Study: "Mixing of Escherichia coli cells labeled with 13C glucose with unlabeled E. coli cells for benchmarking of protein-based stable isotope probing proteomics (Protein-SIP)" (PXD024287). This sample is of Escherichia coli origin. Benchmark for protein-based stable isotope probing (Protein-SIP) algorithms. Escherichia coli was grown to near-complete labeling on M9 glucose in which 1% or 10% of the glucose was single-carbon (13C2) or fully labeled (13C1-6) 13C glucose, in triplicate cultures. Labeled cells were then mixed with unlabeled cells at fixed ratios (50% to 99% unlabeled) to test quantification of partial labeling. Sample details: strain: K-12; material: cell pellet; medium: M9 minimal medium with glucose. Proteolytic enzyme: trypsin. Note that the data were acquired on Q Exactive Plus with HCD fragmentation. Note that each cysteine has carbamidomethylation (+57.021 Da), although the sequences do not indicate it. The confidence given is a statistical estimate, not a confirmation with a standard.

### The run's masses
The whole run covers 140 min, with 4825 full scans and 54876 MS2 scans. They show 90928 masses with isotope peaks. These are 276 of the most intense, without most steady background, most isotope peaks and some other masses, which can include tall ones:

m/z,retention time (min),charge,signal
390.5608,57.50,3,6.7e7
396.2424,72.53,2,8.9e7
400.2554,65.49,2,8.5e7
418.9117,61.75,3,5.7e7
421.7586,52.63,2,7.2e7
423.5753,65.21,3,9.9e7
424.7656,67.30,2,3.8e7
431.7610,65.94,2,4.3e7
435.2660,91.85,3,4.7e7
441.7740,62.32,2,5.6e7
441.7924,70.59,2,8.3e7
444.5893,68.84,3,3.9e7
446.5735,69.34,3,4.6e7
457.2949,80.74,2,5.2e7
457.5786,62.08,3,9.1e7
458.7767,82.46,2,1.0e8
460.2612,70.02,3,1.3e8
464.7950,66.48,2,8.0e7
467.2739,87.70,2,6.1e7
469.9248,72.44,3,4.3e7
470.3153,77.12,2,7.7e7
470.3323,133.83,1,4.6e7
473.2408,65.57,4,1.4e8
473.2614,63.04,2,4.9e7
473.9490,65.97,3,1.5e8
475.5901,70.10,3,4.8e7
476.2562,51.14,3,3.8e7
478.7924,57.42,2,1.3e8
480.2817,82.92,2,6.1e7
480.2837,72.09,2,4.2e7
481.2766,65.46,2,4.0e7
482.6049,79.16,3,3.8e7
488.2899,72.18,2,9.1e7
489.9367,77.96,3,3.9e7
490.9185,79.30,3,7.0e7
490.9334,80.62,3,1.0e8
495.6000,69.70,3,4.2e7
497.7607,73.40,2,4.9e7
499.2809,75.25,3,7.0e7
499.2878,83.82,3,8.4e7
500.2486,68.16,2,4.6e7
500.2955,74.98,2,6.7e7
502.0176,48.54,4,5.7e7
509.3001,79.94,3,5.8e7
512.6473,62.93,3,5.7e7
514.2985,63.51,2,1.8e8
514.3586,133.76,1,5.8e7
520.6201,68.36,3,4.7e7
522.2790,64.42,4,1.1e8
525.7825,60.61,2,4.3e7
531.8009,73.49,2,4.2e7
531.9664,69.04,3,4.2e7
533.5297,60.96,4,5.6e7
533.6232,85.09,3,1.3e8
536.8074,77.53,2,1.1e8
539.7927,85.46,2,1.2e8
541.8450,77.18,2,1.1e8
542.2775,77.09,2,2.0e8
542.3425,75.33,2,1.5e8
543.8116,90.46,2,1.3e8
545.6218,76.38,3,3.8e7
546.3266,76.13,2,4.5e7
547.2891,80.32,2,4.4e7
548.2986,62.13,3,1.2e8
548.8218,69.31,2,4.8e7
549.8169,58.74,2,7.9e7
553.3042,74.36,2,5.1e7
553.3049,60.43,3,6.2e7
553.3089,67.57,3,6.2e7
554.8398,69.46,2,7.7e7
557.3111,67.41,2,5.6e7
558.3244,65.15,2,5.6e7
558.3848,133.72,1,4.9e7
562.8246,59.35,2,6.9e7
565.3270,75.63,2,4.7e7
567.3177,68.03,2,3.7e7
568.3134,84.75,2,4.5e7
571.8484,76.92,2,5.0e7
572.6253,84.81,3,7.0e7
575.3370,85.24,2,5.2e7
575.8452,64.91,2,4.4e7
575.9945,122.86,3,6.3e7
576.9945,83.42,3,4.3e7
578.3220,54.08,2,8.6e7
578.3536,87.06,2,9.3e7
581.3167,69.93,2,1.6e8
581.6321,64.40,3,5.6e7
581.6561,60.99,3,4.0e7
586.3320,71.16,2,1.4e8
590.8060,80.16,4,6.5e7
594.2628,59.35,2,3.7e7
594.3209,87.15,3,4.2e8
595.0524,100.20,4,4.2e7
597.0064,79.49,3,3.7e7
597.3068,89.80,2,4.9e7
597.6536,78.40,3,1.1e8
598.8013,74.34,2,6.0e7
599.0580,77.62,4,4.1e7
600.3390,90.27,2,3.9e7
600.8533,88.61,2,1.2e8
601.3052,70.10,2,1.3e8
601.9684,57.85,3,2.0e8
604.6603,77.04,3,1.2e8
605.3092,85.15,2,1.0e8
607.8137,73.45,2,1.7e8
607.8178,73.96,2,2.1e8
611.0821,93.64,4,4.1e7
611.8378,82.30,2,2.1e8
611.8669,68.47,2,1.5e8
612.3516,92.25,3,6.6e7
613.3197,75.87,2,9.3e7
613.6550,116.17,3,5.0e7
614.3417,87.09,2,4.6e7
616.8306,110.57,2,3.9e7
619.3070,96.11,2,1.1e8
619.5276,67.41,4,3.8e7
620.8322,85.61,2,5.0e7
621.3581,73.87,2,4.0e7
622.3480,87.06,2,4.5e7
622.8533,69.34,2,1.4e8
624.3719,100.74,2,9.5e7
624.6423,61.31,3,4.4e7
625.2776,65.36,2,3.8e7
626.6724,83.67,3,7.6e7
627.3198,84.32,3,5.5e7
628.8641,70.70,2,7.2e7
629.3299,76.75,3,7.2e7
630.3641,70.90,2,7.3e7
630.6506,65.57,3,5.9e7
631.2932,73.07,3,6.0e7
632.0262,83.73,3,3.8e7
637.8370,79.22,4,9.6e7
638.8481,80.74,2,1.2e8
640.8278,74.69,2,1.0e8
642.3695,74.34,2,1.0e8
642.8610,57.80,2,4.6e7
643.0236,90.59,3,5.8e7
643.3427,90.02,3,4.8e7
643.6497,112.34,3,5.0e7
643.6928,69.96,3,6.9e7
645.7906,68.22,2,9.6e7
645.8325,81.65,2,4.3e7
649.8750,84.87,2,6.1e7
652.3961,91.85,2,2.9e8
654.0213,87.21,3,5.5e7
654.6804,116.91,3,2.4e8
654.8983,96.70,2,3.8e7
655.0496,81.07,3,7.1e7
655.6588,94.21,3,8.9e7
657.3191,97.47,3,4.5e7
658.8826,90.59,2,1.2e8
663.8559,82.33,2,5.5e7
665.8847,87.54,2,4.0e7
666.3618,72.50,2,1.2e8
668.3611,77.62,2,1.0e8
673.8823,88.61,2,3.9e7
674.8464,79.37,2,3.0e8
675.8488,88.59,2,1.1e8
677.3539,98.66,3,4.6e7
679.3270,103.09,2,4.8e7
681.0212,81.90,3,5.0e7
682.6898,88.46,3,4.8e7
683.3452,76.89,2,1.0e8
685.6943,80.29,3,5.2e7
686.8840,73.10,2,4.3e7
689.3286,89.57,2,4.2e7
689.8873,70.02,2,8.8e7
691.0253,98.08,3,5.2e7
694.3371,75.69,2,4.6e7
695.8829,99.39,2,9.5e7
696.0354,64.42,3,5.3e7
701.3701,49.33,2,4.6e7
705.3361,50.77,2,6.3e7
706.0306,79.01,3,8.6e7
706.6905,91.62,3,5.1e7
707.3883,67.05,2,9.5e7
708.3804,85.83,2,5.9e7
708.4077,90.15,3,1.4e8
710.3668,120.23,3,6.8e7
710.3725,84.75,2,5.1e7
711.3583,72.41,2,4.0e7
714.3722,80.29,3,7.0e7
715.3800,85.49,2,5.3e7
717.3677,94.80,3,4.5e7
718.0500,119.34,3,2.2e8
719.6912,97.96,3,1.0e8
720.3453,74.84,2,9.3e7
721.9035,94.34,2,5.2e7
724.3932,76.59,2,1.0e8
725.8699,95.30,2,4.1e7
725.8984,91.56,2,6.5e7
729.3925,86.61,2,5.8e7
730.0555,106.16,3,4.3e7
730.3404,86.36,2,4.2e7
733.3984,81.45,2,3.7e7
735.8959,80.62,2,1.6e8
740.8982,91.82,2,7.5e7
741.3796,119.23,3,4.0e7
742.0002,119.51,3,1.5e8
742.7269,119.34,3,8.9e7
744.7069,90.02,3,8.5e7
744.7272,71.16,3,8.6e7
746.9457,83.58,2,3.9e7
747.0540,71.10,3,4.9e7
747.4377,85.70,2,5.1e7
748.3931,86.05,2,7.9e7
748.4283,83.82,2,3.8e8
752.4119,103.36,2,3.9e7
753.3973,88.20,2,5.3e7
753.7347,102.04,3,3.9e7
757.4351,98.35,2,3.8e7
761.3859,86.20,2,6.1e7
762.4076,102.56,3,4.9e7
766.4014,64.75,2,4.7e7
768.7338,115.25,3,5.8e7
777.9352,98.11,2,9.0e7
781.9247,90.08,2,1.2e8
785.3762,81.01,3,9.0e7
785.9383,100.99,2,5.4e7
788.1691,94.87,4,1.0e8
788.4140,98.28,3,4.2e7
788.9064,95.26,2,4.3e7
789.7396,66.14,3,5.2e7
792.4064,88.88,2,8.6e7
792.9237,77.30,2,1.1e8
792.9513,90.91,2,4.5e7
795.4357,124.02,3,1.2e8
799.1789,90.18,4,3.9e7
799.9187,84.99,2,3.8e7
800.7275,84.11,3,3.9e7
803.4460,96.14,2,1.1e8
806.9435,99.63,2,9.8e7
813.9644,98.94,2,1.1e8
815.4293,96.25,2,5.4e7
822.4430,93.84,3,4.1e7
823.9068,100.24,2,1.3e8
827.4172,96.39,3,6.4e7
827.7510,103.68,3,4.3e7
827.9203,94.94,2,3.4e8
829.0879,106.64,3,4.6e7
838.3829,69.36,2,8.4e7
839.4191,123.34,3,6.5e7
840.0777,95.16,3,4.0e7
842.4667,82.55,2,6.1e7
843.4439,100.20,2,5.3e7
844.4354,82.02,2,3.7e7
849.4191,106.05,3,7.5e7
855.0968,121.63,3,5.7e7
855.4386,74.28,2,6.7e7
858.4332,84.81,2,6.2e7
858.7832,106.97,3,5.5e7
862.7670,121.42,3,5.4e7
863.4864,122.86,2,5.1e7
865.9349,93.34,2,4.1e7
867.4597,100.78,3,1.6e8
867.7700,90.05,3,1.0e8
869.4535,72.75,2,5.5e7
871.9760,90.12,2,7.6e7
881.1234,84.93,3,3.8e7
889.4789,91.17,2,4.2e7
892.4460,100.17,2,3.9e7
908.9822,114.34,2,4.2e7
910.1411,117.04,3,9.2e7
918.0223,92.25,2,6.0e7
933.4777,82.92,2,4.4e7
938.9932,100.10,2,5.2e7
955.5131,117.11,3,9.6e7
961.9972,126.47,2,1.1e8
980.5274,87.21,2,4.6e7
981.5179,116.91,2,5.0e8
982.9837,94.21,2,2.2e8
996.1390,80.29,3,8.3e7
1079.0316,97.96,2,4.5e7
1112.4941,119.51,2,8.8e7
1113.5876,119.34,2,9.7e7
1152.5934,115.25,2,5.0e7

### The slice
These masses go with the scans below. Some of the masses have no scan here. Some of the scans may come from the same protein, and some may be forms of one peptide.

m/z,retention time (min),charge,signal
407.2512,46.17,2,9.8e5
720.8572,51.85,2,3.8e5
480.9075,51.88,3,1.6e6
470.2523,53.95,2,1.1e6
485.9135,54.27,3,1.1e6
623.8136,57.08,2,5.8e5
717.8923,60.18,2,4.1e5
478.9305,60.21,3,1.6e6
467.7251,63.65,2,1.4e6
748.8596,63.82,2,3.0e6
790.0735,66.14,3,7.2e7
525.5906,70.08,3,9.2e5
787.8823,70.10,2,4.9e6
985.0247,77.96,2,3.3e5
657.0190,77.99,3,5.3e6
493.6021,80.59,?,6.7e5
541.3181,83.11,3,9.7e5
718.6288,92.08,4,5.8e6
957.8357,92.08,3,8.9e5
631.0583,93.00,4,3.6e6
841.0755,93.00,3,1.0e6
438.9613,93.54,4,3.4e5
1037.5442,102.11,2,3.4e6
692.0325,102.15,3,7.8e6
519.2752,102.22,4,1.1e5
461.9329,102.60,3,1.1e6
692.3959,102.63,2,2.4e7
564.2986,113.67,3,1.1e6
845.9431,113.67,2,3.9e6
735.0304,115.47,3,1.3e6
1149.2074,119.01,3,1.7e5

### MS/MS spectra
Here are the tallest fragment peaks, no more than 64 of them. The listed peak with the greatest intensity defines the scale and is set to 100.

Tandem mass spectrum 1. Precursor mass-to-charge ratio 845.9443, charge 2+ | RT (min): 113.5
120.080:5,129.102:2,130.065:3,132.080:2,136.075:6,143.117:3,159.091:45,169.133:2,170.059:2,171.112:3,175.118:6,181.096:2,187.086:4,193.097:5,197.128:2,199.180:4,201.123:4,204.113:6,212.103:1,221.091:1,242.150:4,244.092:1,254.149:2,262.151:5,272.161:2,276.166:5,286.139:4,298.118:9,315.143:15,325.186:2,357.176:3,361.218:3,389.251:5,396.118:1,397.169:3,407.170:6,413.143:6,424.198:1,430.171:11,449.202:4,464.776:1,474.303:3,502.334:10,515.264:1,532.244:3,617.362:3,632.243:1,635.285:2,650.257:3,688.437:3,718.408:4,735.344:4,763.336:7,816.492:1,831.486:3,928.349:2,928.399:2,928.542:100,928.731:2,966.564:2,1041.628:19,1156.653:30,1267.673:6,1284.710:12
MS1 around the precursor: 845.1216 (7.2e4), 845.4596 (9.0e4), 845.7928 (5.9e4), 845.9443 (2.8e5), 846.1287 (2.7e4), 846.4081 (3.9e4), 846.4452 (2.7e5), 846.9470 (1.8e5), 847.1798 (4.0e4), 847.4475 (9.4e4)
Match: GYWQDLPLTDILTR
How sure: 0.99
Source protein: Enterobactin synthase component E (entE, P10378)
Explained peaks: 136.075 imm(Y) | 159.091 imm(W) | 175.118 y(1) | 193.097 a(2) | 221.091 b(2) | 244.092 int QD | 276.166 y(2) | 315.143 int WQ | 357.176 int QDL | 389.251 y(3) | 407.170 b(3) | 430.171 int WQD | 464.776 y(8)²⁺ | 502.334 y(4) | 617.362 y(5) | 632.243 b(5)-H2O | 650.257 b(5) | 718.408 y(6) | 735.344 a(6) | 763.336 b(6) | 831.486 y(7) | 928.542 y(8) | 1041.628 y(9) | 1156.653 y(10) | 1267.673 y(11)-NH3 | 1284.710 y(11)

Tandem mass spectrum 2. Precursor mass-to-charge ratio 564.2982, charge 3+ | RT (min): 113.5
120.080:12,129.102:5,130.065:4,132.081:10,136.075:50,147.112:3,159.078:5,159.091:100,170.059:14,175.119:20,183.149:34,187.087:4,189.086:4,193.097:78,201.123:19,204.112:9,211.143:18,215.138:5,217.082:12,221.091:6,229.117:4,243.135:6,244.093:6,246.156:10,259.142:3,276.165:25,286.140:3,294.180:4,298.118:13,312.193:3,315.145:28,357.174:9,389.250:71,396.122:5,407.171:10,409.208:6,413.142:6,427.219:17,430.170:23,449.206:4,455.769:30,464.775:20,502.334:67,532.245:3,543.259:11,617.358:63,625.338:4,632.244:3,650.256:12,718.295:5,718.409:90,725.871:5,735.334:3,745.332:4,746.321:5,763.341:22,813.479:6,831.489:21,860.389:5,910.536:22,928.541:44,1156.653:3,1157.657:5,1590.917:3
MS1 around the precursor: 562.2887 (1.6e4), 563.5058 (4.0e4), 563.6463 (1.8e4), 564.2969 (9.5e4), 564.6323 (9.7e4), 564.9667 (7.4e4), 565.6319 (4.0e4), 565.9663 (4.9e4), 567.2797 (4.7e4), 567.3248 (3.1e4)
Same neutral mass as scan 1, at another charge and at about the same time. Shared peaks include scan 1's y(3), y(4), y(5), y(6), y(7), y(8), y(8)²⁺ and y(10).
Match: GYWQDLPLTDILTR
How sure: 0.99
Source protein: Enterobactin synthase component E (entE, P10378)
Explained peaks: 136.075 imm(Y) | 159.091 imm(W) | 175.119 y(1) | 183.149 int LP-CO | 189.086 int TD-CO | 193.097 a(2) | 201.123 int DL-CO | 211.143 int LP | 215.138 int LT | 217.082 int TD | 221.091 b(2) | 229.117 int DL | 244.093 int QD | 259.142 y(2)-NH3 | 276.165 y(2) | 294.180 int PLT-H2O | 312.193 int PLT | 315.145 int WQ | 357.174 int QDL | 389.250 y(3) | 407.171 b(3) | 427.219 int PLTD | 430.170 int WQD | 455.769 y(8)-H2O²⁺ | 464.775 y(8)²⁺ | 502.334 y(4) | 617.358 y(5) | 632.244 b(5)-H2O | 650.256 b(5) | 718.409 y(6) | 745.332 b(6)-H2O | 746.321 b(6)-NH3 | 763.341 b(6) | 813.479 y(7)-H2O | 831.489 y(7) | 860.389 b(7) | 910.536 y(8)-H2O | 928.541 y(8) | 1156.653 y(10) | 1157.657 y(10) M+1

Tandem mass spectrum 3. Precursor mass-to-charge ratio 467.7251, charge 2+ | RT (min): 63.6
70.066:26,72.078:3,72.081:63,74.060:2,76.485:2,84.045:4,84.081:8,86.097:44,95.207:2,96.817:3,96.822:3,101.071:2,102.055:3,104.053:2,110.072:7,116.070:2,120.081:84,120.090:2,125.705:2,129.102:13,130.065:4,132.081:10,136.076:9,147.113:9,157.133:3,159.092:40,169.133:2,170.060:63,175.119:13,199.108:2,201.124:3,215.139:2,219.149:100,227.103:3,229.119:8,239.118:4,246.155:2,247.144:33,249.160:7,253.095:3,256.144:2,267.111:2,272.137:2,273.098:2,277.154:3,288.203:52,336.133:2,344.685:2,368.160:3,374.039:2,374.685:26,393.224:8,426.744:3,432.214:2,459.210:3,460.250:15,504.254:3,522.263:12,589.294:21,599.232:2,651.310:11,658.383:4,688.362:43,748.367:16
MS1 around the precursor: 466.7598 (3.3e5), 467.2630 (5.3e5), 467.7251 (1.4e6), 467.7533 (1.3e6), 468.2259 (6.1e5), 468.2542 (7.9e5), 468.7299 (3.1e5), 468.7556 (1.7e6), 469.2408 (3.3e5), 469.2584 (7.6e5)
Match: WPEEFAR
How sure: 0.99
Source protein: Enterobactin synthase component E (entE, P10378)
Explained peaks: 70.066 imm(P) | 84.045 imm(E-H2O) | 102.055 imm(E) | 120.081 imm(F) | 159.092 imm(W) | 175.119 y(1) | 246.155 y(2) | 256.144 a(2) | 374.685 y(6)²⁺ | 393.224 y(3) | 459.210 precursor-NH3²⁺ | 504.254 y(4)-H2O | 522.263 y(4) | 651.310 y(5) | 748.367 y(6)

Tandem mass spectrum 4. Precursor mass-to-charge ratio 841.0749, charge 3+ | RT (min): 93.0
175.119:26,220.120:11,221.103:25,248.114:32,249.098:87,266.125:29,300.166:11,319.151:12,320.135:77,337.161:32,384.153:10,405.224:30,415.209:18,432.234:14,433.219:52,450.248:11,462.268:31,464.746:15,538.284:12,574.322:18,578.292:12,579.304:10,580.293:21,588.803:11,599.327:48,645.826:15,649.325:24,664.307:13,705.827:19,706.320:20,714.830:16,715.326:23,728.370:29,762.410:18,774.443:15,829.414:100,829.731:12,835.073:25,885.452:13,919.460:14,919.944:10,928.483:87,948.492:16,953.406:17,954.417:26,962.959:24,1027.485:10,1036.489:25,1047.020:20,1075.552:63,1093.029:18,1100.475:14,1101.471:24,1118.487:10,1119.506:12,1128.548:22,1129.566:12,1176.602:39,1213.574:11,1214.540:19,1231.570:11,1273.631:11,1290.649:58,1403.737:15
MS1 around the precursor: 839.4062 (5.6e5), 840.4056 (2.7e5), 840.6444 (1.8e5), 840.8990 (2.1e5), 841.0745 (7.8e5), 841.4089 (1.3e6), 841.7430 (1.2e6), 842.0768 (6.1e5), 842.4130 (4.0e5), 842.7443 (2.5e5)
Match: QHALFSGDDFLNTFVTEHSSIR
How sure: 0.99
Source protein: Enterobactin synthase component E (entE, P10378)
Explained peaks: 175.119 y(1) | 248.114 b(2)-H2O | 249.098 b(2)-NH3 | 266.125 b(2) | 300.166 y(5)²⁺ | 319.151 b(3)-H2O | 320.135 b(3)-NH3 | 337.161 b(3) | 415.209 y(7)²⁺ | 432.234 b(4)-H2O | 433.219 b(4)-NH3 | 450.248 b(4) | 462.268 y(4) | 464.746 y(8)²⁺ | 538.284 y(9)²⁺ | 579.304 b(5)-H2O | 580.293 b(5)-NH3 | 588.803 y(10)²⁺ | 599.327 y(5) | 645.826 y(11)²⁺ | 664.307 b(12)-H2O²⁺ | 714.830 b(13)-H2O²⁺ | 715.326 b(13)-NH3²⁺ | 728.370 y(6) | 829.414 y(7) | 835.073 precursor-H2O³⁺ | 928.483 y(8) | 953.406 b(9)-H2O | 962.959 y(17)²⁺ | 1027.485 y(18)-H2O²⁺ | 1036.489 y(18)²⁺ | 1075.552 y(9) | 1093.029 y(19)²⁺ | 1100.475 b(10)-H2O | 1101.471 b(10)-NH3 | 1118.487 b(10) | 1128.548 y(20)²⁺ | 1176.602 y(10) | 1213.574 b(11)-H2O | 1214.540 b(11)-NH3 | 1231.570 b(11) | 1273.631 y(11)-NH3 | 1290.649 y(11) | 1403.737 y(12)

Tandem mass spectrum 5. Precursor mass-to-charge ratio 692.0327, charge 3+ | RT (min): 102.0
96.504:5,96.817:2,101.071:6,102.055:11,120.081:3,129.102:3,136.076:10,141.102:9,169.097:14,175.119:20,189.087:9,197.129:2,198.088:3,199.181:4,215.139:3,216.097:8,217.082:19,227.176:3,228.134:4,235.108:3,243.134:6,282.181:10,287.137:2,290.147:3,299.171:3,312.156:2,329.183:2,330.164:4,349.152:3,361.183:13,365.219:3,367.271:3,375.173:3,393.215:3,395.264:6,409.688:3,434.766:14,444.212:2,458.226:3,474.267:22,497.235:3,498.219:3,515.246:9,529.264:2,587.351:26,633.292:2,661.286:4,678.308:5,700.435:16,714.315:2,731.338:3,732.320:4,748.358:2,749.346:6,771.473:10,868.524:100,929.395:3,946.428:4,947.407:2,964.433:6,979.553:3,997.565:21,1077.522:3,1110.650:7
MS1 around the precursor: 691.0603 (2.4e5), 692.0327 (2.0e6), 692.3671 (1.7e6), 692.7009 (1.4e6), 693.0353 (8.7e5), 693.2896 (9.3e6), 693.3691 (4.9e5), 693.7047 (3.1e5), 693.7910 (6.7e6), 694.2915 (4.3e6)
Match: SELNAYASQIEPALLIADR
How sure: 0.99
Source protein: Enterobactin synthase component E (entE, P10378)
Explained peaks: 101.071 imm(Q) | 102.055 imm(E) | 136.076 imm(Y) | 141.102 int PA-CO | 169.097 int PA | 175.119 y(1) | 189.087 a(2) | 198.088 int SQ-H2O | 199.181 int LL-CO | 215.139 int EL-CO | 216.097 int SQ | 217.082 b(2) | 227.176 int LL | 228.134 int LN | 235.108 int AY | 243.134 int EL | 282.181 int PAL | 287.137 int ASQ | 290.147 y(2) | 299.171 int LNA | 312.156 b(3)-H2O | 329.183 int SQI | 330.164 b(3) | 349.152 int NAY | 361.183 y(3) | 395.264 int PALL | 434.766 y(8)²⁺ | 444.212 b(4) | 458.226 int SQIE | 474.267 y(4) | 497.235 b(5)-H2O | 498.219 b(5)-NH3 | 515.246 b(5) | 587.351 y(5) | 661.286 b(6)-NH3 | 678.308 b(6) | 700.435 y(6) | 731.338 b(7)-H2O | 732.320 b(7)-NH3 | 749.346 b(7) | 771.473 y(7) | 868.524 y(8) | 946.428 b(9)-H2O | 947.407 b(9)-NH3 | 964.433 b(9) | 979.553 y(9)-H2O | 997.565 y(9) | 1077.522 b(10) | 1110.650 y(10)

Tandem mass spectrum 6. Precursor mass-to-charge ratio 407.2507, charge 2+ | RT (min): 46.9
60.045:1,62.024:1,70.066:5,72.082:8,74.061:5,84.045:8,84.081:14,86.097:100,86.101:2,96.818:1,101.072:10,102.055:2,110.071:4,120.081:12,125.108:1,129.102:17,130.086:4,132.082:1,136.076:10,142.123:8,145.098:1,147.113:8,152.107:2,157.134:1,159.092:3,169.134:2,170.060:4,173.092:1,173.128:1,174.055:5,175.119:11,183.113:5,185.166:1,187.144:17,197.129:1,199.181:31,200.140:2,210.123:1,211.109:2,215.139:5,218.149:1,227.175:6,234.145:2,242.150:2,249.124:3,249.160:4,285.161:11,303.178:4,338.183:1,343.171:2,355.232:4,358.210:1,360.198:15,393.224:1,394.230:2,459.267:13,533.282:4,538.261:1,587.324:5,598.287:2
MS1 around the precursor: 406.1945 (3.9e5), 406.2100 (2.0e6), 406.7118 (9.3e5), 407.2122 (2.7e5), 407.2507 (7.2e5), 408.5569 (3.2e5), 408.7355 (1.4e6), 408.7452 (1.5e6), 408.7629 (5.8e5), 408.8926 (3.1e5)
Match: LLQVGGAR
How sure: 0.99
Source protein: Enterobactin synthase component E (entE, P10378)
Explained peaks: 72.082 imm(V) | 84.045 imm(Q-NH3) | 86.097 imm(L/I) | 101.072 imm(Q) | 175.119 y(1) | 199.181 a(2) | 227.175 b(2) | 242.150 int LQ | 303.178 y(3) | 343.171 y(4)-NH3 | 355.232 b(3) | 360.198 y(4) | 459.267 y(5) | 587.324 y(6)

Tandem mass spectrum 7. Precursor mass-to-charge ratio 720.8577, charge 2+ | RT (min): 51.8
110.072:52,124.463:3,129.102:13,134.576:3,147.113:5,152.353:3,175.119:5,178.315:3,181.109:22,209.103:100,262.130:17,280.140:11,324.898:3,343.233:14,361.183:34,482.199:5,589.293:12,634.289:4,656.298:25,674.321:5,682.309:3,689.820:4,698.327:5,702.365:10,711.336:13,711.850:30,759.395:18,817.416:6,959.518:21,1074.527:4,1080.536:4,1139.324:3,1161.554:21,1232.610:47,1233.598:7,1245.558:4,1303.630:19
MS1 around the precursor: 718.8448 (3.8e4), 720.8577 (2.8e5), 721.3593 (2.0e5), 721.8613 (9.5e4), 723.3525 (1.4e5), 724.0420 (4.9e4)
Match: HAASDSIAVIDGER
How sure: 0.99
Source protein: Enterobactin synthase component E (entE, P10378)
Explained peaks: 110.072 imm(H) | 175.119 y(1) | 181.109 a(2) | 209.103 b(2) | 262.130 b(3)-H2O | 280.140 b(3) | 361.183 y(3) | 482.199 b(5) | 589.293 y(5) | 682.309 b(7) | 711.850 precursor-H2O²⁺ | 759.395 y(7) | 959.518 y(9) | 1074.527 y(10) | 1080.536 b(11) | 1161.554 y(11) | 1232.610 y(12) | 1303.630 y(13)

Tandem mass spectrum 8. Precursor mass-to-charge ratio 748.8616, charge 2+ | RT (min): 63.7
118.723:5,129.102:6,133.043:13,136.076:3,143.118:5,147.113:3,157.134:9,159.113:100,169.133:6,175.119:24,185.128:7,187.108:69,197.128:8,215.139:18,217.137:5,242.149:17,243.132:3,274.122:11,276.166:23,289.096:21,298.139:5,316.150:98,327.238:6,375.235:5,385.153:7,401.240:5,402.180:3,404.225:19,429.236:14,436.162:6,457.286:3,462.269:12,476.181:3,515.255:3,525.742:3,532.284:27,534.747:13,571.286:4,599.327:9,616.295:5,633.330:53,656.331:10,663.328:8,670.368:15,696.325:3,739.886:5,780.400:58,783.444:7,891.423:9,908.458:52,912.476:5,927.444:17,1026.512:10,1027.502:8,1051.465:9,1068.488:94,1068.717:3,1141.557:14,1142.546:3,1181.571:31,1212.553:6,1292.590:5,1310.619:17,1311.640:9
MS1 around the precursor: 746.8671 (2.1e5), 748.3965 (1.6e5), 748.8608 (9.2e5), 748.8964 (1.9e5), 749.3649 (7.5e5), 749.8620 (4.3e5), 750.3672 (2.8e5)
Match: SVEICQFTQQTR
How sure: 0.99
Source protein: Enterobactin synthase component E (entE, P10378)
Explained peaks: 133.043 imm(C(cam)) | 159.113 a(2) | 175.119 y(1) | 187.108 b(2) | 215.139 int EI-CO | 243.132 int EI | 274.122 int IC | 276.166 y(2) | 289.096 int CQ | 298.139 b(3)-H2O | 316.150 b(3) | 401.240 a(4) | 402.180 int ICQ | 404.225 y(3) | 429.236 b(4) | 436.162 int CQF | 515.255 y(4)-NH3 | 525.742 y(8)-H2O²⁺ | 532.284 y(4) | 534.747 y(8)²⁺ | 633.330 y(5) | 780.400 y(6) | 891.423 y(7)-NH3 | 908.458 y(7) | 1051.465 y(8)-NH3 | 1068.488 y(8) | 1181.571 y(9) | 1310.619 y(10)
Further peaks fit a co-eluting peptide: ALGLNDELAHSSIR (2+, m/z 748.40): 185.128 b(2) | 242.149 b(3) | 375.235 y(3) | 462.269 y(4) | 599.327 y(5) | 783.444 y(7) | 1141.557 y(10)

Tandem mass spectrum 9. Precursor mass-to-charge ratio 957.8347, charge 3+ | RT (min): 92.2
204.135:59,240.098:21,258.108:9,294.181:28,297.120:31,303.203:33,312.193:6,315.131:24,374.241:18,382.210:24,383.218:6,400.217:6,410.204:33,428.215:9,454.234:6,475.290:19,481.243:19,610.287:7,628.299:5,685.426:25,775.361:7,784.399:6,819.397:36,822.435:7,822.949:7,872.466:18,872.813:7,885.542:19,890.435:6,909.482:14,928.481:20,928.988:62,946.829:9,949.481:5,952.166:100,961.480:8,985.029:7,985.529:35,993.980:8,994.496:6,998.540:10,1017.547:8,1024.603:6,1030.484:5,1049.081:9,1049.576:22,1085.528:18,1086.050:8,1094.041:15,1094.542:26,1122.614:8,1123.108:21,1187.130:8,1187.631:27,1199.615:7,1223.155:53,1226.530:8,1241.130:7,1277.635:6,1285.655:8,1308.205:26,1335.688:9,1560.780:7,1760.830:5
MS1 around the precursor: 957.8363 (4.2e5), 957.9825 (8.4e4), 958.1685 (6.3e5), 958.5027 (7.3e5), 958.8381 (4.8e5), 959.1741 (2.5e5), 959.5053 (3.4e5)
Match: EQGIAEFKLPDRVECVDSLPLTAVGK
How sure: 0.99
Source protein: Enterobactin synthase component E (entE, P10378)
Explained peaks: 204.135 y(2) | 240.098 b(2)-H2O | 258.108 b(2) | 294.181 int PLT-H2O | 297.120 b(3)-H2O | 303.203 y(3) | 312.193 int PLT | 315.131 b(3) | 374.241 y(4) | 400.217 a(4) | 410.204 b(4)-H2O | 428.215 b(4) | 475.290 y(5) | 481.243 b(5)-H2O | 610.287 b(6)-H2O | 628.299 b(6) | 685.426 y(7) | 775.361 b(7) | 822.435 y(15)²⁺ | 885.542 y(9) | 928.481 y(17)²⁺ | 952.166 precursor-NH3³⁺ | 985.029 y(18)²⁺ | 993.980 b(17)²⁺ | 998.540 b(9)-H2O | 1049.081 y(19)²⁺ | 1049.576 y(19)²⁺ M+1 | 1085.528 b(19)-NH3²⁺ | 1094.041 b(19)²⁺ | 1094.542 b(19)²⁺ M+1 | 1122.614 y(20)²⁺ | 1187.130 y(21)²⁺ | 1241.130 b(22)-NH3²⁺

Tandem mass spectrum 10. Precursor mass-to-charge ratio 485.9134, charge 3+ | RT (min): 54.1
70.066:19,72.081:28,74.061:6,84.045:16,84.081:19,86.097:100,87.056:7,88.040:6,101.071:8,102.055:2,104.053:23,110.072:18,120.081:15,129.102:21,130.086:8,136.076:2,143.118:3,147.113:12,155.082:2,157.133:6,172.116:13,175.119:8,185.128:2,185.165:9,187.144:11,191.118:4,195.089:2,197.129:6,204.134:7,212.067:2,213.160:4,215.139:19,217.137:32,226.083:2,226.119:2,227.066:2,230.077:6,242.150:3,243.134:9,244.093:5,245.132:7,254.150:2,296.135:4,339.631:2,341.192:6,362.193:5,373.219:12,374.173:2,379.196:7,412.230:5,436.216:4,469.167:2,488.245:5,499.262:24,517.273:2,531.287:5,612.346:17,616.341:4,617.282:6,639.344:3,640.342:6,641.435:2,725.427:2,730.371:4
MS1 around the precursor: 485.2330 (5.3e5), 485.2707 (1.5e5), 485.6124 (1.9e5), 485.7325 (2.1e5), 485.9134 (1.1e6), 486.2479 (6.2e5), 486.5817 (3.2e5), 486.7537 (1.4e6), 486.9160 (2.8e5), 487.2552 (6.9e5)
Match: MLEDQNLISAHGK
How sure: 0.99
Source protein: cAMP-activated global transcriptional regulator CRP (crp, P0ACK0)
Explained peaks: 74.061 y(1)²⁺ | 84.045 imm(E-H2O) | 84.081 imm(K-NH3) | 86.097 imm(L/I) | 87.056 imm(N) | 88.040 imm(D) | 101.071 imm(Q) | 102.055 imm(E) | 104.053 imm(M) | 110.072 imm(H) | 129.102 y(1)-H2O | 130.086 y(1)-NH3 | 147.113 y(1) | 195.089 int HG | 204.134 y(2) | 215.139 int LE-CO | 217.137 a(2) | 243.134 int LE | 244.093 int DQ | 245.132 b(2) | 296.135 int SAH | 341.192 y(3) | 374.173 b(3) | 412.230 y(4) | 499.262 y(5) | 612.346 y(6) | 725.427 y(7)

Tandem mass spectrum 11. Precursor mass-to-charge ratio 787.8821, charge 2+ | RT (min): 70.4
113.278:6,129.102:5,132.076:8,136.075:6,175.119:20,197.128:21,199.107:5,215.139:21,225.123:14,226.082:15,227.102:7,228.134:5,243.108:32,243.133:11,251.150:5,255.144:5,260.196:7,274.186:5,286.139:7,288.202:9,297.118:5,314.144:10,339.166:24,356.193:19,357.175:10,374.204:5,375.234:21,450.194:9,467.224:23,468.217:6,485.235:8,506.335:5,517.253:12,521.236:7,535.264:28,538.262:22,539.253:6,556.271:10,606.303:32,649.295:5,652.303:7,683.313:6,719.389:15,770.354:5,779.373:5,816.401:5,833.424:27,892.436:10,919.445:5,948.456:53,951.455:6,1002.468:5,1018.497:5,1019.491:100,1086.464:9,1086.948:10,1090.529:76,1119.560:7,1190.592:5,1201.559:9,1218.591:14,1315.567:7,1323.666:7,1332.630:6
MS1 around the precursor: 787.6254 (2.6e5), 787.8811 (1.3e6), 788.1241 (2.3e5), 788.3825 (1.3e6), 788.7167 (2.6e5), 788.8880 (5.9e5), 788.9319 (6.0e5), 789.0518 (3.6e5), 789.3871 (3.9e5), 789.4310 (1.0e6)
Match: ELNQAADNLACSLR
How sure: 0.99
Source protein: Enterobactin synthase component E (entE, P10378)
Explained peaks: 175.119 y(1) | 215.139 a(2) | 225.123 b(2)-H2O | 228.134 int LN | 243.108 int NQ | 243.133 b(2) | 288.202 y(2) | 314.144 int NQA | 339.166 b(3)-H2O | 356.193 int LNQ | 357.175 b(3) | 375.234 y(3) | 467.224 b(4)-H2O | 485.235 b(4) | 517.253 y(4)-H2O | 535.264 y(4) | 538.262 b(5)-H2O | 556.271 b(5) | 606.303 y(5) | 719.389 y(6) | 779.373 precursor-NH3²⁺ | 816.401 y(7)-NH3 | 833.424 y(7) | 948.456 y(8) | 951.455 b(9)-H2O | 1002.468 y(9)-NH3 | 1019.491 y(9) | 1090.529 y(10) | 1201.559 y(11)-NH3 | 1218.591 y(11) | 1332.630 y(12)

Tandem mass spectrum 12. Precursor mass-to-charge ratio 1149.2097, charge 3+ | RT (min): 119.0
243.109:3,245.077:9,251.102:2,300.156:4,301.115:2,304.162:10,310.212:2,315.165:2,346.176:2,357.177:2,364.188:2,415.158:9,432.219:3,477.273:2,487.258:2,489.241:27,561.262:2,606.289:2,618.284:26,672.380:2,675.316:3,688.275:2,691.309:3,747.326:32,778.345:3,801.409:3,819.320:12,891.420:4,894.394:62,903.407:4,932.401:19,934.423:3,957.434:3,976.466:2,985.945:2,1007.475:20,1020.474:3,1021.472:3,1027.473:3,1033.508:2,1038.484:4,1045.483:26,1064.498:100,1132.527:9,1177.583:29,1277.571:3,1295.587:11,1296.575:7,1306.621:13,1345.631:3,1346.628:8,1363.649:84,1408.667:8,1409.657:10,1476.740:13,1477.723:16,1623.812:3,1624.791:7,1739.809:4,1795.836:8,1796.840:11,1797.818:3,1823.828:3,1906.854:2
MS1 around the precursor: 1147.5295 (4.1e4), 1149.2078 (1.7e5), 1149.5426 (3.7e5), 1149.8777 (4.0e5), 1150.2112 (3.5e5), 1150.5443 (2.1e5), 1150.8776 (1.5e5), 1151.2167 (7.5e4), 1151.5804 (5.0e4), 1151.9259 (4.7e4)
Match: DEEGKEMILSYLNQGDFIGELGLFEEGQER
How sure: 0.99
Source protein: cAMP-activated global transcriptional regulator CRP (crp, P0ACK0)
Explained peaks: 243.109 int NQ | 245.077 b(2) | 251.102 int SY | 300.156 int IGE | 301.115 int QGD | 304.162 y(2) | 315.165 int EGK | 346.176 int LSY-H2O | 357.177 int GELG | 364.188 int LSY | 415.158 int NQGD | 432.219 y(3) | 477.273 int ILSY | 487.258 int EMIL | 489.241 y(4) | 618.284 y(5) | 688.275 b(6) | 747.326 y(6) | 819.320 b(7) | 894.394 y(7) | 903.407 b(16)-NH3²⁺ | 932.401 b(8) | 1007.475 y(8) | 1027.473 b(9)-H2O | 1045.483 b(9) | 1064.498 y(9) | 1132.527 b(10) | 1177.583 y(10) | 1277.571 b(11)-H2O | 1295.587 b(11) | 1306.621 y(11) | 1345.631 y(12)-H2O | 1346.628 y(12)-NH3 | 1363.649 y(12) | 1408.667 b(12) | 1476.740 y(13) | 1623.812 y(14) | 1795.836 y(16) | 1796.840 y(16) M+1 | 1906.854 y(17)-NH3

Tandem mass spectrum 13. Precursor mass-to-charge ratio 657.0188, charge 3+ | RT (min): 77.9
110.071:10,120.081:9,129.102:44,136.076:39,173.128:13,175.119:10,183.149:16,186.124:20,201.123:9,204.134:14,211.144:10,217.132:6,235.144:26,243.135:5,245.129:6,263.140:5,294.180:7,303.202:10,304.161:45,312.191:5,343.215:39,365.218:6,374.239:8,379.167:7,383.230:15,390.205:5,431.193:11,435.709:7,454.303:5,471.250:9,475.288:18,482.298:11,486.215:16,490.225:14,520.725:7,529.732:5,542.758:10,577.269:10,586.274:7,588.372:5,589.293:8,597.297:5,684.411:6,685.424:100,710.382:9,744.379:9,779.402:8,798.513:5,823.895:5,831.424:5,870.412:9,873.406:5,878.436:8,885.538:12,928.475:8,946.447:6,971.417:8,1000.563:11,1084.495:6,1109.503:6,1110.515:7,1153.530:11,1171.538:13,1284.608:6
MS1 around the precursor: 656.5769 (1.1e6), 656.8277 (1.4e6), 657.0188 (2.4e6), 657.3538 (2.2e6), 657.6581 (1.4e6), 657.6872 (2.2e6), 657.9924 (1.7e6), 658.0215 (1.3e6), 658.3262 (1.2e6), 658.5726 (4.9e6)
Against scan 9, the neutral mass is about 902.45 Da lighter. Shared peaks include scan 9's y(2), y(3), y(4), y(5), y(7), y(9) and y(17)²⁺. Shifted by that mass, divided by the ion's charge: that scan's b(17)²⁺ to 542.758 (b(9)²⁺ here).
Match: LPDRVECVDSLPLTAVGK
How sure: 0.99
Source protein: Enterobactin synthase component E (entE, P10378)
Explained peaks: 129.102 y(1)-H2O | 173.128 int SL-CO | 183.149 a(2) | 186.124 y(2)-H2O | 201.123 int SL | 204.134 y(2) | 211.144 b(2) | 294.180 int PLT-H2O | 303.202 y(3) | 312.191 int PLT | 343.215 y(7)²⁺ | 374.239 y(4) | 383.230 int PLTA | 435.709 b(7)²⁺ | 475.288 y(5) | 482.298 int PLTAV | 542.758 b(9)²⁺ | 577.269 b(10)-H2O²⁺ | 586.274 b(10)²⁺ | 588.372 y(6) | 597.297 int PDRVE | 685.424 y(7) | 710.382 b(6) | 798.513 y(8) | 870.412 b(7) | 885.538 y(9) | 928.475 y(17)²⁺ | 1000.563 y(10) | 1153.530 b(10)-H2O | 1171.538 b(10)

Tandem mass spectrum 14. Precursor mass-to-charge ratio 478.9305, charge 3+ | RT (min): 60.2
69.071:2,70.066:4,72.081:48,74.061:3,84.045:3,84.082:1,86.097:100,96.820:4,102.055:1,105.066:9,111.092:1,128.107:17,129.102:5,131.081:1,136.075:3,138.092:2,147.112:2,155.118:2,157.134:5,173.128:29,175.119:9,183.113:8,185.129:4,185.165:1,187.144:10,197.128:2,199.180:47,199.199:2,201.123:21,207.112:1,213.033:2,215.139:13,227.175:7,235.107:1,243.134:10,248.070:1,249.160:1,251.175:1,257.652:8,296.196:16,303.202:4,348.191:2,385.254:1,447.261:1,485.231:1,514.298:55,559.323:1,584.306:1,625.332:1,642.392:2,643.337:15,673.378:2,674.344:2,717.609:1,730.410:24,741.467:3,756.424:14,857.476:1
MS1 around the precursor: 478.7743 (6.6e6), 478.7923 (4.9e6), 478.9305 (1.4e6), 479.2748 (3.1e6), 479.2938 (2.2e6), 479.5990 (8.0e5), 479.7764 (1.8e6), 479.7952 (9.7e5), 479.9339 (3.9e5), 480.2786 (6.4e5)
Match: SCAYLVVKEPLR
How sure: 0.95
Source protein: Enterobactin synthase component E (entE, P10378)
Explained peaks: 70.066 imm(P) | 72.081 imm(V) | 84.045 imm(E-H2O) | 84.082 imm(K-NH3) | 86.097 imm(L/I) | 102.055 imm(E) | 136.075 imm(Y) | 175.119 y(1) | 207.112 int AY-CO | 235.107 int AY | 248.070 b(2) | 257.652 y(4)²⁺ | 348.191 int AYL | 385.254 y(3) | 447.261 int AYLV | 514.298 y(4) | 642.392 y(5) | 741.467 y(6)

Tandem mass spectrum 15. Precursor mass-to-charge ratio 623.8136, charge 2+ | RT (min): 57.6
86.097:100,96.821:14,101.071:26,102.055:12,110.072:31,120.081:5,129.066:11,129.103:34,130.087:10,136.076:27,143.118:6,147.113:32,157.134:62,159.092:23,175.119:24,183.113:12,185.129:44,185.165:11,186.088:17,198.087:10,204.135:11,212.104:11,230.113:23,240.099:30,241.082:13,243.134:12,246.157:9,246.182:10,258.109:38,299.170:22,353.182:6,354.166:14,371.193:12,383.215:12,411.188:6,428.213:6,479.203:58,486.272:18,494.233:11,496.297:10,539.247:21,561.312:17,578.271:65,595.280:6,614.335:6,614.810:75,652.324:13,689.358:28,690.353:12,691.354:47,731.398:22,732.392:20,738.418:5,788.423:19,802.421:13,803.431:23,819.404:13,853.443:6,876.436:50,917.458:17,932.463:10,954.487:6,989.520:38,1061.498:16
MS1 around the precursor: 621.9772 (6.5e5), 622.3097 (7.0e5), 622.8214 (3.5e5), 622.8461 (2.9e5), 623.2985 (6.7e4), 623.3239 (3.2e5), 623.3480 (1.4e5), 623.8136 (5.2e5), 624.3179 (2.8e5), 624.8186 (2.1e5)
Match: QEIGQIVGCSR
How sure: 0.99
Source protein: cAMP-activated global transcriptional regulator CRP (crp, P0ACK0)
Explained peaks: 86.097 imm(L/I) | 101.071 a(1) | 102.055 imm(E) | 175.119 y(1) | 186.088 int GQ | 230.113 a(2) | 240.099 b(2)-H2O | 241.082 b(2)-NH3 | 243.134 int EI | 258.109 b(2) | 299.170 int IGQ | 353.182 b(3)-H2O | 354.166 b(3)-NH3 | 371.193 b(3) | 411.188 b(4)-NH3 | 428.213 b(4) | 479.203 y(4) | 539.247 b(5)-NH3 | 578.271 y(5) | 614.810 precursor-H2O²⁺ | 652.324 b(6)-NH3 | 691.354 y(6) | 876.436 y(8) | 989.520 y(9)

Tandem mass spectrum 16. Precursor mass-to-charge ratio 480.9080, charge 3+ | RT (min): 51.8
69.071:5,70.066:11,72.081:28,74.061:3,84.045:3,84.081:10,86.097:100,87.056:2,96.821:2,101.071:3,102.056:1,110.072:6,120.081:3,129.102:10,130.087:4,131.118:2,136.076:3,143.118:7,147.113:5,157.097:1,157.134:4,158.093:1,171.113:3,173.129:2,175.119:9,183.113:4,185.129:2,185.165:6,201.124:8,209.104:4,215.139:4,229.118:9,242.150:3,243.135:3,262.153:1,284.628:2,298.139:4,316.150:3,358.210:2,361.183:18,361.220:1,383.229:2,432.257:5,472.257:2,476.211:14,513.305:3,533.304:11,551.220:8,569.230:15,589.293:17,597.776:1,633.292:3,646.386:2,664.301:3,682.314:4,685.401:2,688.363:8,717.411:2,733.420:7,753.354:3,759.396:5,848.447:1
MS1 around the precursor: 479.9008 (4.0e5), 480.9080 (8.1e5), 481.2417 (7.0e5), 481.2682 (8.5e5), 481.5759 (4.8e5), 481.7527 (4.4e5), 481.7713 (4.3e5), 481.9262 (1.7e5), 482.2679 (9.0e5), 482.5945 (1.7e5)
The same neutral mass as scan 7, at another charge and at about the same time. Recurring here: scan 7's b(2), b(7), y(1), y(3), y(5) and y(7).
Match: HAASDSIAVIDGER
How sure: 0.99
Source protein: Enterobactin synthase component E (entE, P10378)
Explained peaks: 72.081 imm(V) | 84.045 imm(E-H2O) | 86.097 imm(L/I) | 102.056 imm(E) | 110.072 imm(H) | 143.118 int AV-CO | 157.134 int IA-CO | 158.093 y(1)-NH3 | 171.113 int AV | 173.129 int SI-CO | 175.119 y(1) | 183.113 int SI-H2O | 185.129 int IA | 201.124 int SI | 209.104 b(2) | 361.183 y(3) | 476.211 y(4) | 551.220 b(6)-H2O | 569.230 b(6) | 589.293 y(5) | 664.301 b(7)-H2O | 682.314 b(7) | 688.363 y(6) | 753.354 b(8) | 759.396 y(7)
Further peaks fit a co-eluting peptide: IDSLTAVSR (2+, m/z 481.27): 229.118 b(2) | 262.153 y(2) | 316.150 b(3) | 361.220 y(3) | 432.257 y(4) | 533.304 y(5) | 646.386 y(6) | 733.420 y(7) | 848.447 y(8)

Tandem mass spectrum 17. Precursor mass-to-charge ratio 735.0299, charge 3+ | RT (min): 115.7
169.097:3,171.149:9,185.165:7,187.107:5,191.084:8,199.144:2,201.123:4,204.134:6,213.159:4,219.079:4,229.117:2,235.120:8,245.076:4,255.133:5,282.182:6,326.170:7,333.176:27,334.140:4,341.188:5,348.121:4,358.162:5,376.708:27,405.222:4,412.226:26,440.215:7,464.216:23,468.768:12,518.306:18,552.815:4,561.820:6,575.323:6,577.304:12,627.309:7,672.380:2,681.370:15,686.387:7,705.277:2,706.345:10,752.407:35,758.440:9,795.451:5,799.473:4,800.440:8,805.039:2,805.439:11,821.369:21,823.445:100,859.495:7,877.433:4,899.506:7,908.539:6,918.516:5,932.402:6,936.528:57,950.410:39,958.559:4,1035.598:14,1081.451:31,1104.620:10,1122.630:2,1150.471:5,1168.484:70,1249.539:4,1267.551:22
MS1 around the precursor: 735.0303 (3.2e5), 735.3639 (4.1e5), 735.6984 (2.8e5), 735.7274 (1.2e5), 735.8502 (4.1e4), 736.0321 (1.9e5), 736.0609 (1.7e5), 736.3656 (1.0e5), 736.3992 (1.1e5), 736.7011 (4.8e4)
Match: HPAVIYAALVSMEDELMGEK
How sure: 0.99
Source protein: Enterobactin synthase component E (entE, P10378)
Explained peaks: 169.097 int PA | 185.165 int VI-CO | 187.107 int VS | 191.084 int SM-CO | 213.159 int VI | 219.079 int SM | 235.120 b(2) | 245.076 int ED | 333.176 y(3) | 341.188 b(6)²⁺ | 348.121 int SME | 376.708 b(7)²⁺ | 405.222 b(4) | 412.226 b(8)²⁺ | 464.216 y(4) | 468.768 b(9)²⁺ | 518.306 b(5) | 552.815 b(11)-H2O²⁺ | 561.820 b(11)²⁺ | 577.304 y(5) | 681.370 b(6) | 706.345 y(6) | 752.407 b(7) | 795.451 a(8) | 805.439 b(8)-H2O | 821.369 y(7) | 823.445 b(8) | 908.539 a(9) | 918.516 b(9)-H2O | 932.402 y(8)-H2O | 936.528 b(9) | 950.410 y(8) | 1035.598 b(10) | 1081.451 y(9) | 1104.620 b(11)-H2O | 1122.630 b(11) | 1150.471 y(10)-H2O | 1168.484 y(10) | 1249.539 y(11)-H2O | 1267.551 y(11)
Further peaks fit a co-eluting peptide: LDESGIVYIGAEVTGGDILVGK (3+, m/z 735.72): 204.134 y(2) | 229.117 b(2) | 358.162 b(3) | 758.440 y(8) | 877.433 b(8) | 958.559 y(10)

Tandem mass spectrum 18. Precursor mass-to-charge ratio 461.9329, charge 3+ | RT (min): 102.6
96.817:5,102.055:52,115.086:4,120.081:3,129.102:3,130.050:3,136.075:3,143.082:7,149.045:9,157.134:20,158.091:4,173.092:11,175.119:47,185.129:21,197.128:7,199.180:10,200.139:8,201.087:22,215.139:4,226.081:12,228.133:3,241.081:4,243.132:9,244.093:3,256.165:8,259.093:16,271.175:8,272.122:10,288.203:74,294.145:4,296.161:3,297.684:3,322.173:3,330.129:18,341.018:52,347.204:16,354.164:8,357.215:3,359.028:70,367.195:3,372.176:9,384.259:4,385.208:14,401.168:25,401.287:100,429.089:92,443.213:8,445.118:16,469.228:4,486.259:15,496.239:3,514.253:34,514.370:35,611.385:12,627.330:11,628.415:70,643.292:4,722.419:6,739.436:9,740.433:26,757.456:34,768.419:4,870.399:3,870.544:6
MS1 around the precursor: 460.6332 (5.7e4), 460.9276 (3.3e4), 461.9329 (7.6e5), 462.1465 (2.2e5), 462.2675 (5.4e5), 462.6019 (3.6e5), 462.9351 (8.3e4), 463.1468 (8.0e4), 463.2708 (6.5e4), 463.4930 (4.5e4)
Match: IAAEEIENLLLR
How sure: 0.99
Source protein: Enterobactin synthase component E (entE, P10378)
Explained peaks: 102.055 imm(E) | 115.086 int AA-CO | 143.082 int AA | 157.134 a(2) | 158.091 y(1)-NH3 | 173.092 int AE-CO | 175.119 y(1) | 185.129 b(2) | 200.139 int NL-CO | 201.087 int AE | 215.139 int EI-CO | 226.081 int EN-H2O | 228.133 int NL | 241.081 int EE-H2O | 243.132 int EI | 244.093 int EN | 256.165 b(3) | 259.093 int EE | 271.175 y(2)-NH3 | 272.122 int AAE | 288.203 y(2) | 330.129 int AEE | 354.164 int EEI-H2O | 357.215 a(4) | 367.195 b(4)-H2O | 372.176 int EEI | 384.259 y(3)-NH3 | 385.208 b(4) | 401.168 int AAEE | 401.287 y(3) | 443.213 int AEEI | 486.259 a(5) | 496.239 b(5)-H2O | 514.253 b(5) | 514.370 y(4) | 611.385 y(5)-NH3 | 627.330 b(6) | 628.415 y(5) | 740.433 y(6)-NH3 | 757.456 y(6) | 870.544 y(7)

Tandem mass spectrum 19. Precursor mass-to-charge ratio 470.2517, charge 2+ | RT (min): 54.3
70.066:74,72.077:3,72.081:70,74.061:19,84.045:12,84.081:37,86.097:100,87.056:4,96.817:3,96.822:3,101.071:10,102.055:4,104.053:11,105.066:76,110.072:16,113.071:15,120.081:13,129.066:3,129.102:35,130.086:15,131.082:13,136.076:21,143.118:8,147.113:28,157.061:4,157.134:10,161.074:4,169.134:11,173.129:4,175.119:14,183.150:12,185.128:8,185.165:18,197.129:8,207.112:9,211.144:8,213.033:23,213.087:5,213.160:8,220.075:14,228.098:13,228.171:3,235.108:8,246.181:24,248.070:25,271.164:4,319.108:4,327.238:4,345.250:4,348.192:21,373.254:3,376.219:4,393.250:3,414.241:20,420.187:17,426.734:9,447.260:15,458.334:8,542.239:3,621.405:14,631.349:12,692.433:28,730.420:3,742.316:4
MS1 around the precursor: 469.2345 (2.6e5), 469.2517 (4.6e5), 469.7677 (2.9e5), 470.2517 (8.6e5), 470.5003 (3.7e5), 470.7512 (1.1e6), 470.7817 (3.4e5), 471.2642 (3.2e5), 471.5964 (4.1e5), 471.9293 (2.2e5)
Against scan 14, the neutral mass is about 495.28 Da lighter. Shared peaks include scan 14's b(2). Shifted by that mass: that scan's y(5) to 147.113 (y(1) here), y(6) to 246.181 (y(2) here).
Match: SCAYLVVK
How sure: 0.99
Source protein: Enterobactin synthase component E (entE, P10378)
Explained peaks: 72.081 imm(V) | 84.081 imm(K-NH3) | 86.097 imm(L/I) | 129.102 y(1)-H2O | 130.086 y(1)-NH3 | 136.076 imm(Y) | 147.113 y(1) | 220.075 a(2) | 228.171 y(2)-H2O | 246.181 y(2) | 248.070 b(2) | 319.108 b(3) | 327.238 y(3)-H2O | 345.250 y(3) | 348.192 int AYL | 426.734 y(7)²⁺ | 447.260 int AYLV | 458.334 y(4) | 692.433 y(6)

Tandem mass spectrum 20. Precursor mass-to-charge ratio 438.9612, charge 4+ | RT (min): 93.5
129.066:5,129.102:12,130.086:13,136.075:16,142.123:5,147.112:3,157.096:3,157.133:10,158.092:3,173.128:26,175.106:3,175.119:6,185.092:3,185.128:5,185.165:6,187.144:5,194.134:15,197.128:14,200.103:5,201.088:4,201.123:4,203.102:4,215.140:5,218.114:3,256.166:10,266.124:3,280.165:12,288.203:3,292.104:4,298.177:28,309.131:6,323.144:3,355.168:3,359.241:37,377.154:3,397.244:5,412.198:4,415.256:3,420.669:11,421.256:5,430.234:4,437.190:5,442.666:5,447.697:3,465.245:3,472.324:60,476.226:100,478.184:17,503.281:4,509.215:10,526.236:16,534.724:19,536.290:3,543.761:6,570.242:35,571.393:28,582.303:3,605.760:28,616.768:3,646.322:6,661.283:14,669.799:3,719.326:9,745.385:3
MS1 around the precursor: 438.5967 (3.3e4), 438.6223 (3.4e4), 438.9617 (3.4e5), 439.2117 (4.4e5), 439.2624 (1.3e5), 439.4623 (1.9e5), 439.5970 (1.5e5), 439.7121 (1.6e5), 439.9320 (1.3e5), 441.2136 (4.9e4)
Match: ITTVQAAIDYINGHQA and a calcium ion in place of two protons (+37.947 Da), position not fixed by the fragments
How sure: 0.90
Source protein: Acyl carrier protein (acpP, P0A6B0)
Explained peaks: 136.075 imm(Y) | 187.144 a(2) | 197.128 b(2)-H2O | 200.103 y(2)-H2O | 201.088 y(2)-NH3 | 215.140 b(2) | 218.114 y(2) | 256.166 int AAI | 298.177 b(3)-H2O | 309.131 int NGH | 323.144 int GHQ | 355.168 y(3) | 397.244 b(4)-H2O | 412.198 y(4) | 415.256 b(4) | 430.234 int TTVQ | 437.190 int NGHQ | 478.184 y(8)²⁺ | 509.215 y(5)-NH3 | 526.236 y(5) | 534.724 y(9)²⁺ | 570.242 y(10)²⁺ | 605.760 y(11)²⁺ | 661.283 y(12)-NH3²⁺ | 669.799 y(12)²⁺ | 719.326 y(13)²⁺

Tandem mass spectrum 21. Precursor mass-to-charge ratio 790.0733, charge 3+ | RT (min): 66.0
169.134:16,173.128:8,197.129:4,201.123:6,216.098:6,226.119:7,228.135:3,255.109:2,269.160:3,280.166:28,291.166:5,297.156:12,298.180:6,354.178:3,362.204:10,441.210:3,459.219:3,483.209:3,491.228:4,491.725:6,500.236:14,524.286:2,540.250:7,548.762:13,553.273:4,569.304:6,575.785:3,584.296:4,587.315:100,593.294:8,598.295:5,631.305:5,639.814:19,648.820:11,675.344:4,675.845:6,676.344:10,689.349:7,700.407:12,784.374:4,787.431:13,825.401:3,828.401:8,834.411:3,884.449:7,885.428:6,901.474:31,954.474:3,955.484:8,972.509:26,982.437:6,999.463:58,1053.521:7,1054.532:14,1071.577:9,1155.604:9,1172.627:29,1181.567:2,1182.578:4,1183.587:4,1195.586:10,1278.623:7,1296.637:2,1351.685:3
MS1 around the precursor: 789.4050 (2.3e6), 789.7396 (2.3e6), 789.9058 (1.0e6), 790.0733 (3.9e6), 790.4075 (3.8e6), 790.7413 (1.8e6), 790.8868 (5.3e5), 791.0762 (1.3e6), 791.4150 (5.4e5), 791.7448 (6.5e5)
Match: SQTVHFQGNPVTVANSIPQAGSK with an M+1 precursor
How sure: 0.90
Source protein: Thiol peroxidase (tpx, P0A864)
Explained peaks: 169.134 int PV-CO | 173.128 int TV-CO | 197.129 int PV | 201.123 int TV | 216.098 b(2) | 226.119 int PQ | 291.166 y(3) | 297.156 int PQA | 354.178 int PQAG | 362.204 y(4) | 441.210 int PQAGS | 491.228 b(9)-H2O²⁺ | 491.725 b(9)-NH3²⁺ | 500.236 b(9)²⁺ | 540.250 b(10)-NH3²⁺ | 548.762 b(10)²⁺ | 553.273 b(5) | 569.304 y(6)-H2O | 587.315 y(6) | 598.295 b(11)²⁺ | 639.814 b(12)-H2O²⁺ | 648.820 b(12)²⁺ | 689.349 b(13)-H2O²⁺ | 787.431 y(8) | 825.401 b(16)-H2O²⁺ | 828.401 b(7) | 834.411 b(16)²⁺ | 884.449 y(9)-NH3 | 885.428 b(8) | 901.474 y(9) | 955.484 y(10)-NH3 | 972.509 y(10) | 982.437 b(9)-NH3 | 999.463 b(9) | 1071.577 y(11) | 1155.604 y(12)-NH3 | 1172.627 y(12) | 1195.586 b(11) | 1278.623 b(12)-H2O | 1296.637 b(12)

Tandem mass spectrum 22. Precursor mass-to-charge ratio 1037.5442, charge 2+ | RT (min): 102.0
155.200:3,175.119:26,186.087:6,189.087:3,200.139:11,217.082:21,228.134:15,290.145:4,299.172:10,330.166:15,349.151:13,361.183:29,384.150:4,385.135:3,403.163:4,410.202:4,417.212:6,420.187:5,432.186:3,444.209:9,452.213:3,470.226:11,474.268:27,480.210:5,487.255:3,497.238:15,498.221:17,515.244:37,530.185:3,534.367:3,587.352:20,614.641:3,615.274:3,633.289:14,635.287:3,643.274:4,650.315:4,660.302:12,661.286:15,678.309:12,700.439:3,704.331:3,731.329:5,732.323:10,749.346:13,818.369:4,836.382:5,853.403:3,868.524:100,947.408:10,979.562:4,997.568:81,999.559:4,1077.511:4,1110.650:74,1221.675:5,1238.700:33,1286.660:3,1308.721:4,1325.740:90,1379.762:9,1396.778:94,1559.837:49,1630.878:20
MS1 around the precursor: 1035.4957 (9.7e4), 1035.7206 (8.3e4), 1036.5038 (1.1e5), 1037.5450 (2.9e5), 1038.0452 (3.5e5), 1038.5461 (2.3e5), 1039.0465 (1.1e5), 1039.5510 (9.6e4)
Same neutral mass as scan 5, at another charge and at about the same time. The peaks in common include scan 5's y(2), y(3), y(4), y(5), y(6), y(8), y(9) and y(10).
Match: SELNAYASQIEPALLIADR
How sure: 0.99
Source protein: Enterobactin synthase component E (entE, P10378)
Explained peaks: 175.119 y(1) | 186.087 int NA | 189.087 a(2) | 200.139 int LN-CO | 217.082 b(2) | 228.134 int LN | 290.145 y(2) | 299.172 int LNA | 330.166 b(3) | 349.151 int NAY | 361.183 y(3) | 420.187 int NAYA | 444.209 b(4) | 474.268 y(4) | 497.238 b(5)-H2O | 498.221 b(5)-NH3 | 515.244 b(5) | 587.352 y(5) | 650.315 a(6) | 660.302 b(6)-H2O | 661.286 b(6)-NH3 | 678.309 b(6) | 700.439 y(6) | 731.329 b(7)-H2O | 732.323 b(7)-NH3 | 749.346 b(7) | 818.369 b(8)-H2O | 836.382 b(8) | 868.524 y(8) | 947.408 b(9)-NH3 | 979.562 y(9)-H2O | 997.568 y(9) | 1077.511 b(10) | 1110.650 y(10) | 1221.675 y(11)-NH3 | 1238.700 y(11) | 1308.721 y(12)-NH3 | 1325.740 y(12) | 1379.762 y(13)-NH3 | 1396.778 y(13) | 1559.837 y(14) | 1630.878 y(15)

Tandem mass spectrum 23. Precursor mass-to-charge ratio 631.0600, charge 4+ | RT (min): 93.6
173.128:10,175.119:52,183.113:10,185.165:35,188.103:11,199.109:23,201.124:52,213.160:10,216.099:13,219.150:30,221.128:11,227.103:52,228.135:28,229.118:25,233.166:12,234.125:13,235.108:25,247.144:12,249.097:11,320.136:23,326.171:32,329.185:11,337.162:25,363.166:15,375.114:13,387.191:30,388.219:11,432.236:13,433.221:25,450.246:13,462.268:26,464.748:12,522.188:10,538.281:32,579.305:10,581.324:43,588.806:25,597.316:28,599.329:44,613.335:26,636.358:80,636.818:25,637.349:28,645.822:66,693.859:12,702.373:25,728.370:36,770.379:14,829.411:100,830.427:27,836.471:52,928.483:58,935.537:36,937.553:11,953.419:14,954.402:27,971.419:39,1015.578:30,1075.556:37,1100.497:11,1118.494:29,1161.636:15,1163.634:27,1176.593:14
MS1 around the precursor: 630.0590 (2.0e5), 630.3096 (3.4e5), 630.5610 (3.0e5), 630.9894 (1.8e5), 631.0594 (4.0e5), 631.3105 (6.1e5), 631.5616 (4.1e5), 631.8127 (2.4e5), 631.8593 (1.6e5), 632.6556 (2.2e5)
Same neutral mass as scan 4, at another charge. The peaks in common include that scan's y(7), y(8), y(8)²⁺, y(9), y(9)²⁺, y(10), y(10)²⁺ and y(11)²⁺.
Match: QHALFSGDDFLNTFVTEHSSIR
How sure: 0.99
Source protein: Enterobactin synthase component E (entE, P10378)
Explained peaks: 173.128 int VT-CO | 175.119 y(1) | 183.113 int VT-H2O | 188.103 int NT-CO | 201.124 int VT | 216.099 int NT | 219.150 int FV-CO | 228.135 int LN | 235.108 int FS | 247.144 int FV | 249.097 b(2)-NH3 | 320.136 b(3)-NH3 | 329.185 int LNT | 337.162 b(3) | 363.166 int NTF | 375.114 int SGDD | 432.236 b(4)-H2O | 433.221 b(4)-NH3 | 450.246 b(4) | 462.268 y(4) | 464.748 y(8)²⁺ | 538.281 y(9)²⁺ | 579.305 b(5)-H2O | 581.324 y(5)-H2O | 588.806 y(10)²⁺ | 597.316 b(5) | 599.329 y(5) | 636.818 y(11)-H2O²⁺ | 645.822 y(11)²⁺ | 693.859 y(12)-NH3²⁺ | 702.373 y(12)²⁺ | 728.370 y(6) | 829.411 y(7) | 928.483 y(8) | 953.419 b(9)-H2O | 954.402 b(9)-NH3 | 971.419 b(9) | 1075.556 y(9) | 1100.497 b(10)-H2O | 1118.494 b(10) | 1176.593 y(10)

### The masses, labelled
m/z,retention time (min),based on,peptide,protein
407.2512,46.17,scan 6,LLQVGGAR,entE
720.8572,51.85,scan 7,HAASDSIAVIDGER,entE
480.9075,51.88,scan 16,HAASDSIAVIDGER,entE
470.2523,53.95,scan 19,SCAYLVVK,entE
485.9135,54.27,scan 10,MLEDQNLISAHGK,crp
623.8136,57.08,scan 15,QEIGQIVGCSR,crp
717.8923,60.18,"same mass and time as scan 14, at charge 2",SCAYLVVKEPLR,entE
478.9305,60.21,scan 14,SCAYLVVKEPLR,entE
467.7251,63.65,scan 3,WPEEFAR,entE
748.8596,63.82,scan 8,SVEICQFTQQTR,entE
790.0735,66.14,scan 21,SQTVHFQGNPVTVANSIPQAGSK with an M+1 precursor,tpx
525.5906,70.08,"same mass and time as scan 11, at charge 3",ELNQAADNLACSLR,entE
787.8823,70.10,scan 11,ELNQAADNLACSLR,entE
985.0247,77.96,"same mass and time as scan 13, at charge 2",LPDRVECVDSLPLTAVGK,entE
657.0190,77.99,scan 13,LPDRVECVDSLPLTAVGK,entE
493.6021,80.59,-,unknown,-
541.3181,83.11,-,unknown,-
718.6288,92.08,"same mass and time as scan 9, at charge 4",EQGIAEFKLPDRVECVDSLPLTAVGK,entE
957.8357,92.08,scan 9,EQGIAEFKLPDRVECVDSLPLTAVGK,entE
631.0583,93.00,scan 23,QHALFSGDDFLNTFVTEHSSIR,entE
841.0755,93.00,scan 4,QHALFSGDDFLNTFVTEHSSIR,entE
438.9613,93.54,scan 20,"ITTVQAAIDYINGHQA, carrying a calcium ion in place of two protons (+37.947 Da) at an undetermined site",acpP
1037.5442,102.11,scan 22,SELNAYASQIEPALLIADR,entE
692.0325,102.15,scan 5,SELNAYASQIEPALLIADR,entE
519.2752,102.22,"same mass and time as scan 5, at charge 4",SELNAYASQIEPALLIADR,entE
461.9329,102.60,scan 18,IAAEEIENLLLR,entE
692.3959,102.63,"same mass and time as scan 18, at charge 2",IAAEEIENLLLR,entE
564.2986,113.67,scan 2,GYWQDLPLTDILTR,entE
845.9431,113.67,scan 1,GYWQDLPLTDILTR,entE
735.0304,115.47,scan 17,HPAVIYAALVSMEDELMGEK,entE
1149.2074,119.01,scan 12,DEEGKEMILSYLNQGDFIGELGLFEEGQER,crp

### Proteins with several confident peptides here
- Scans 1, 2, 3, 4, 5, 6, 7, 8, 9, 11, 13, 14, 16, 17, 18, 19, 22 and 23: 14 peptides of Enterobactin synthase component E (entE, P10378). These scans cover residues 8-14, 20-47, 53-66, 110-150, 214-225, 304-311, 442-485 and 495-520 of its 536 residues.
- Scans 10, 12 and 15: 3 peptides of cAMP-activated global transcriptional regulator CRP (crp, P0ACK0). These scans cover residues 54-83, 171-181 and 190-202 of its 210 residues.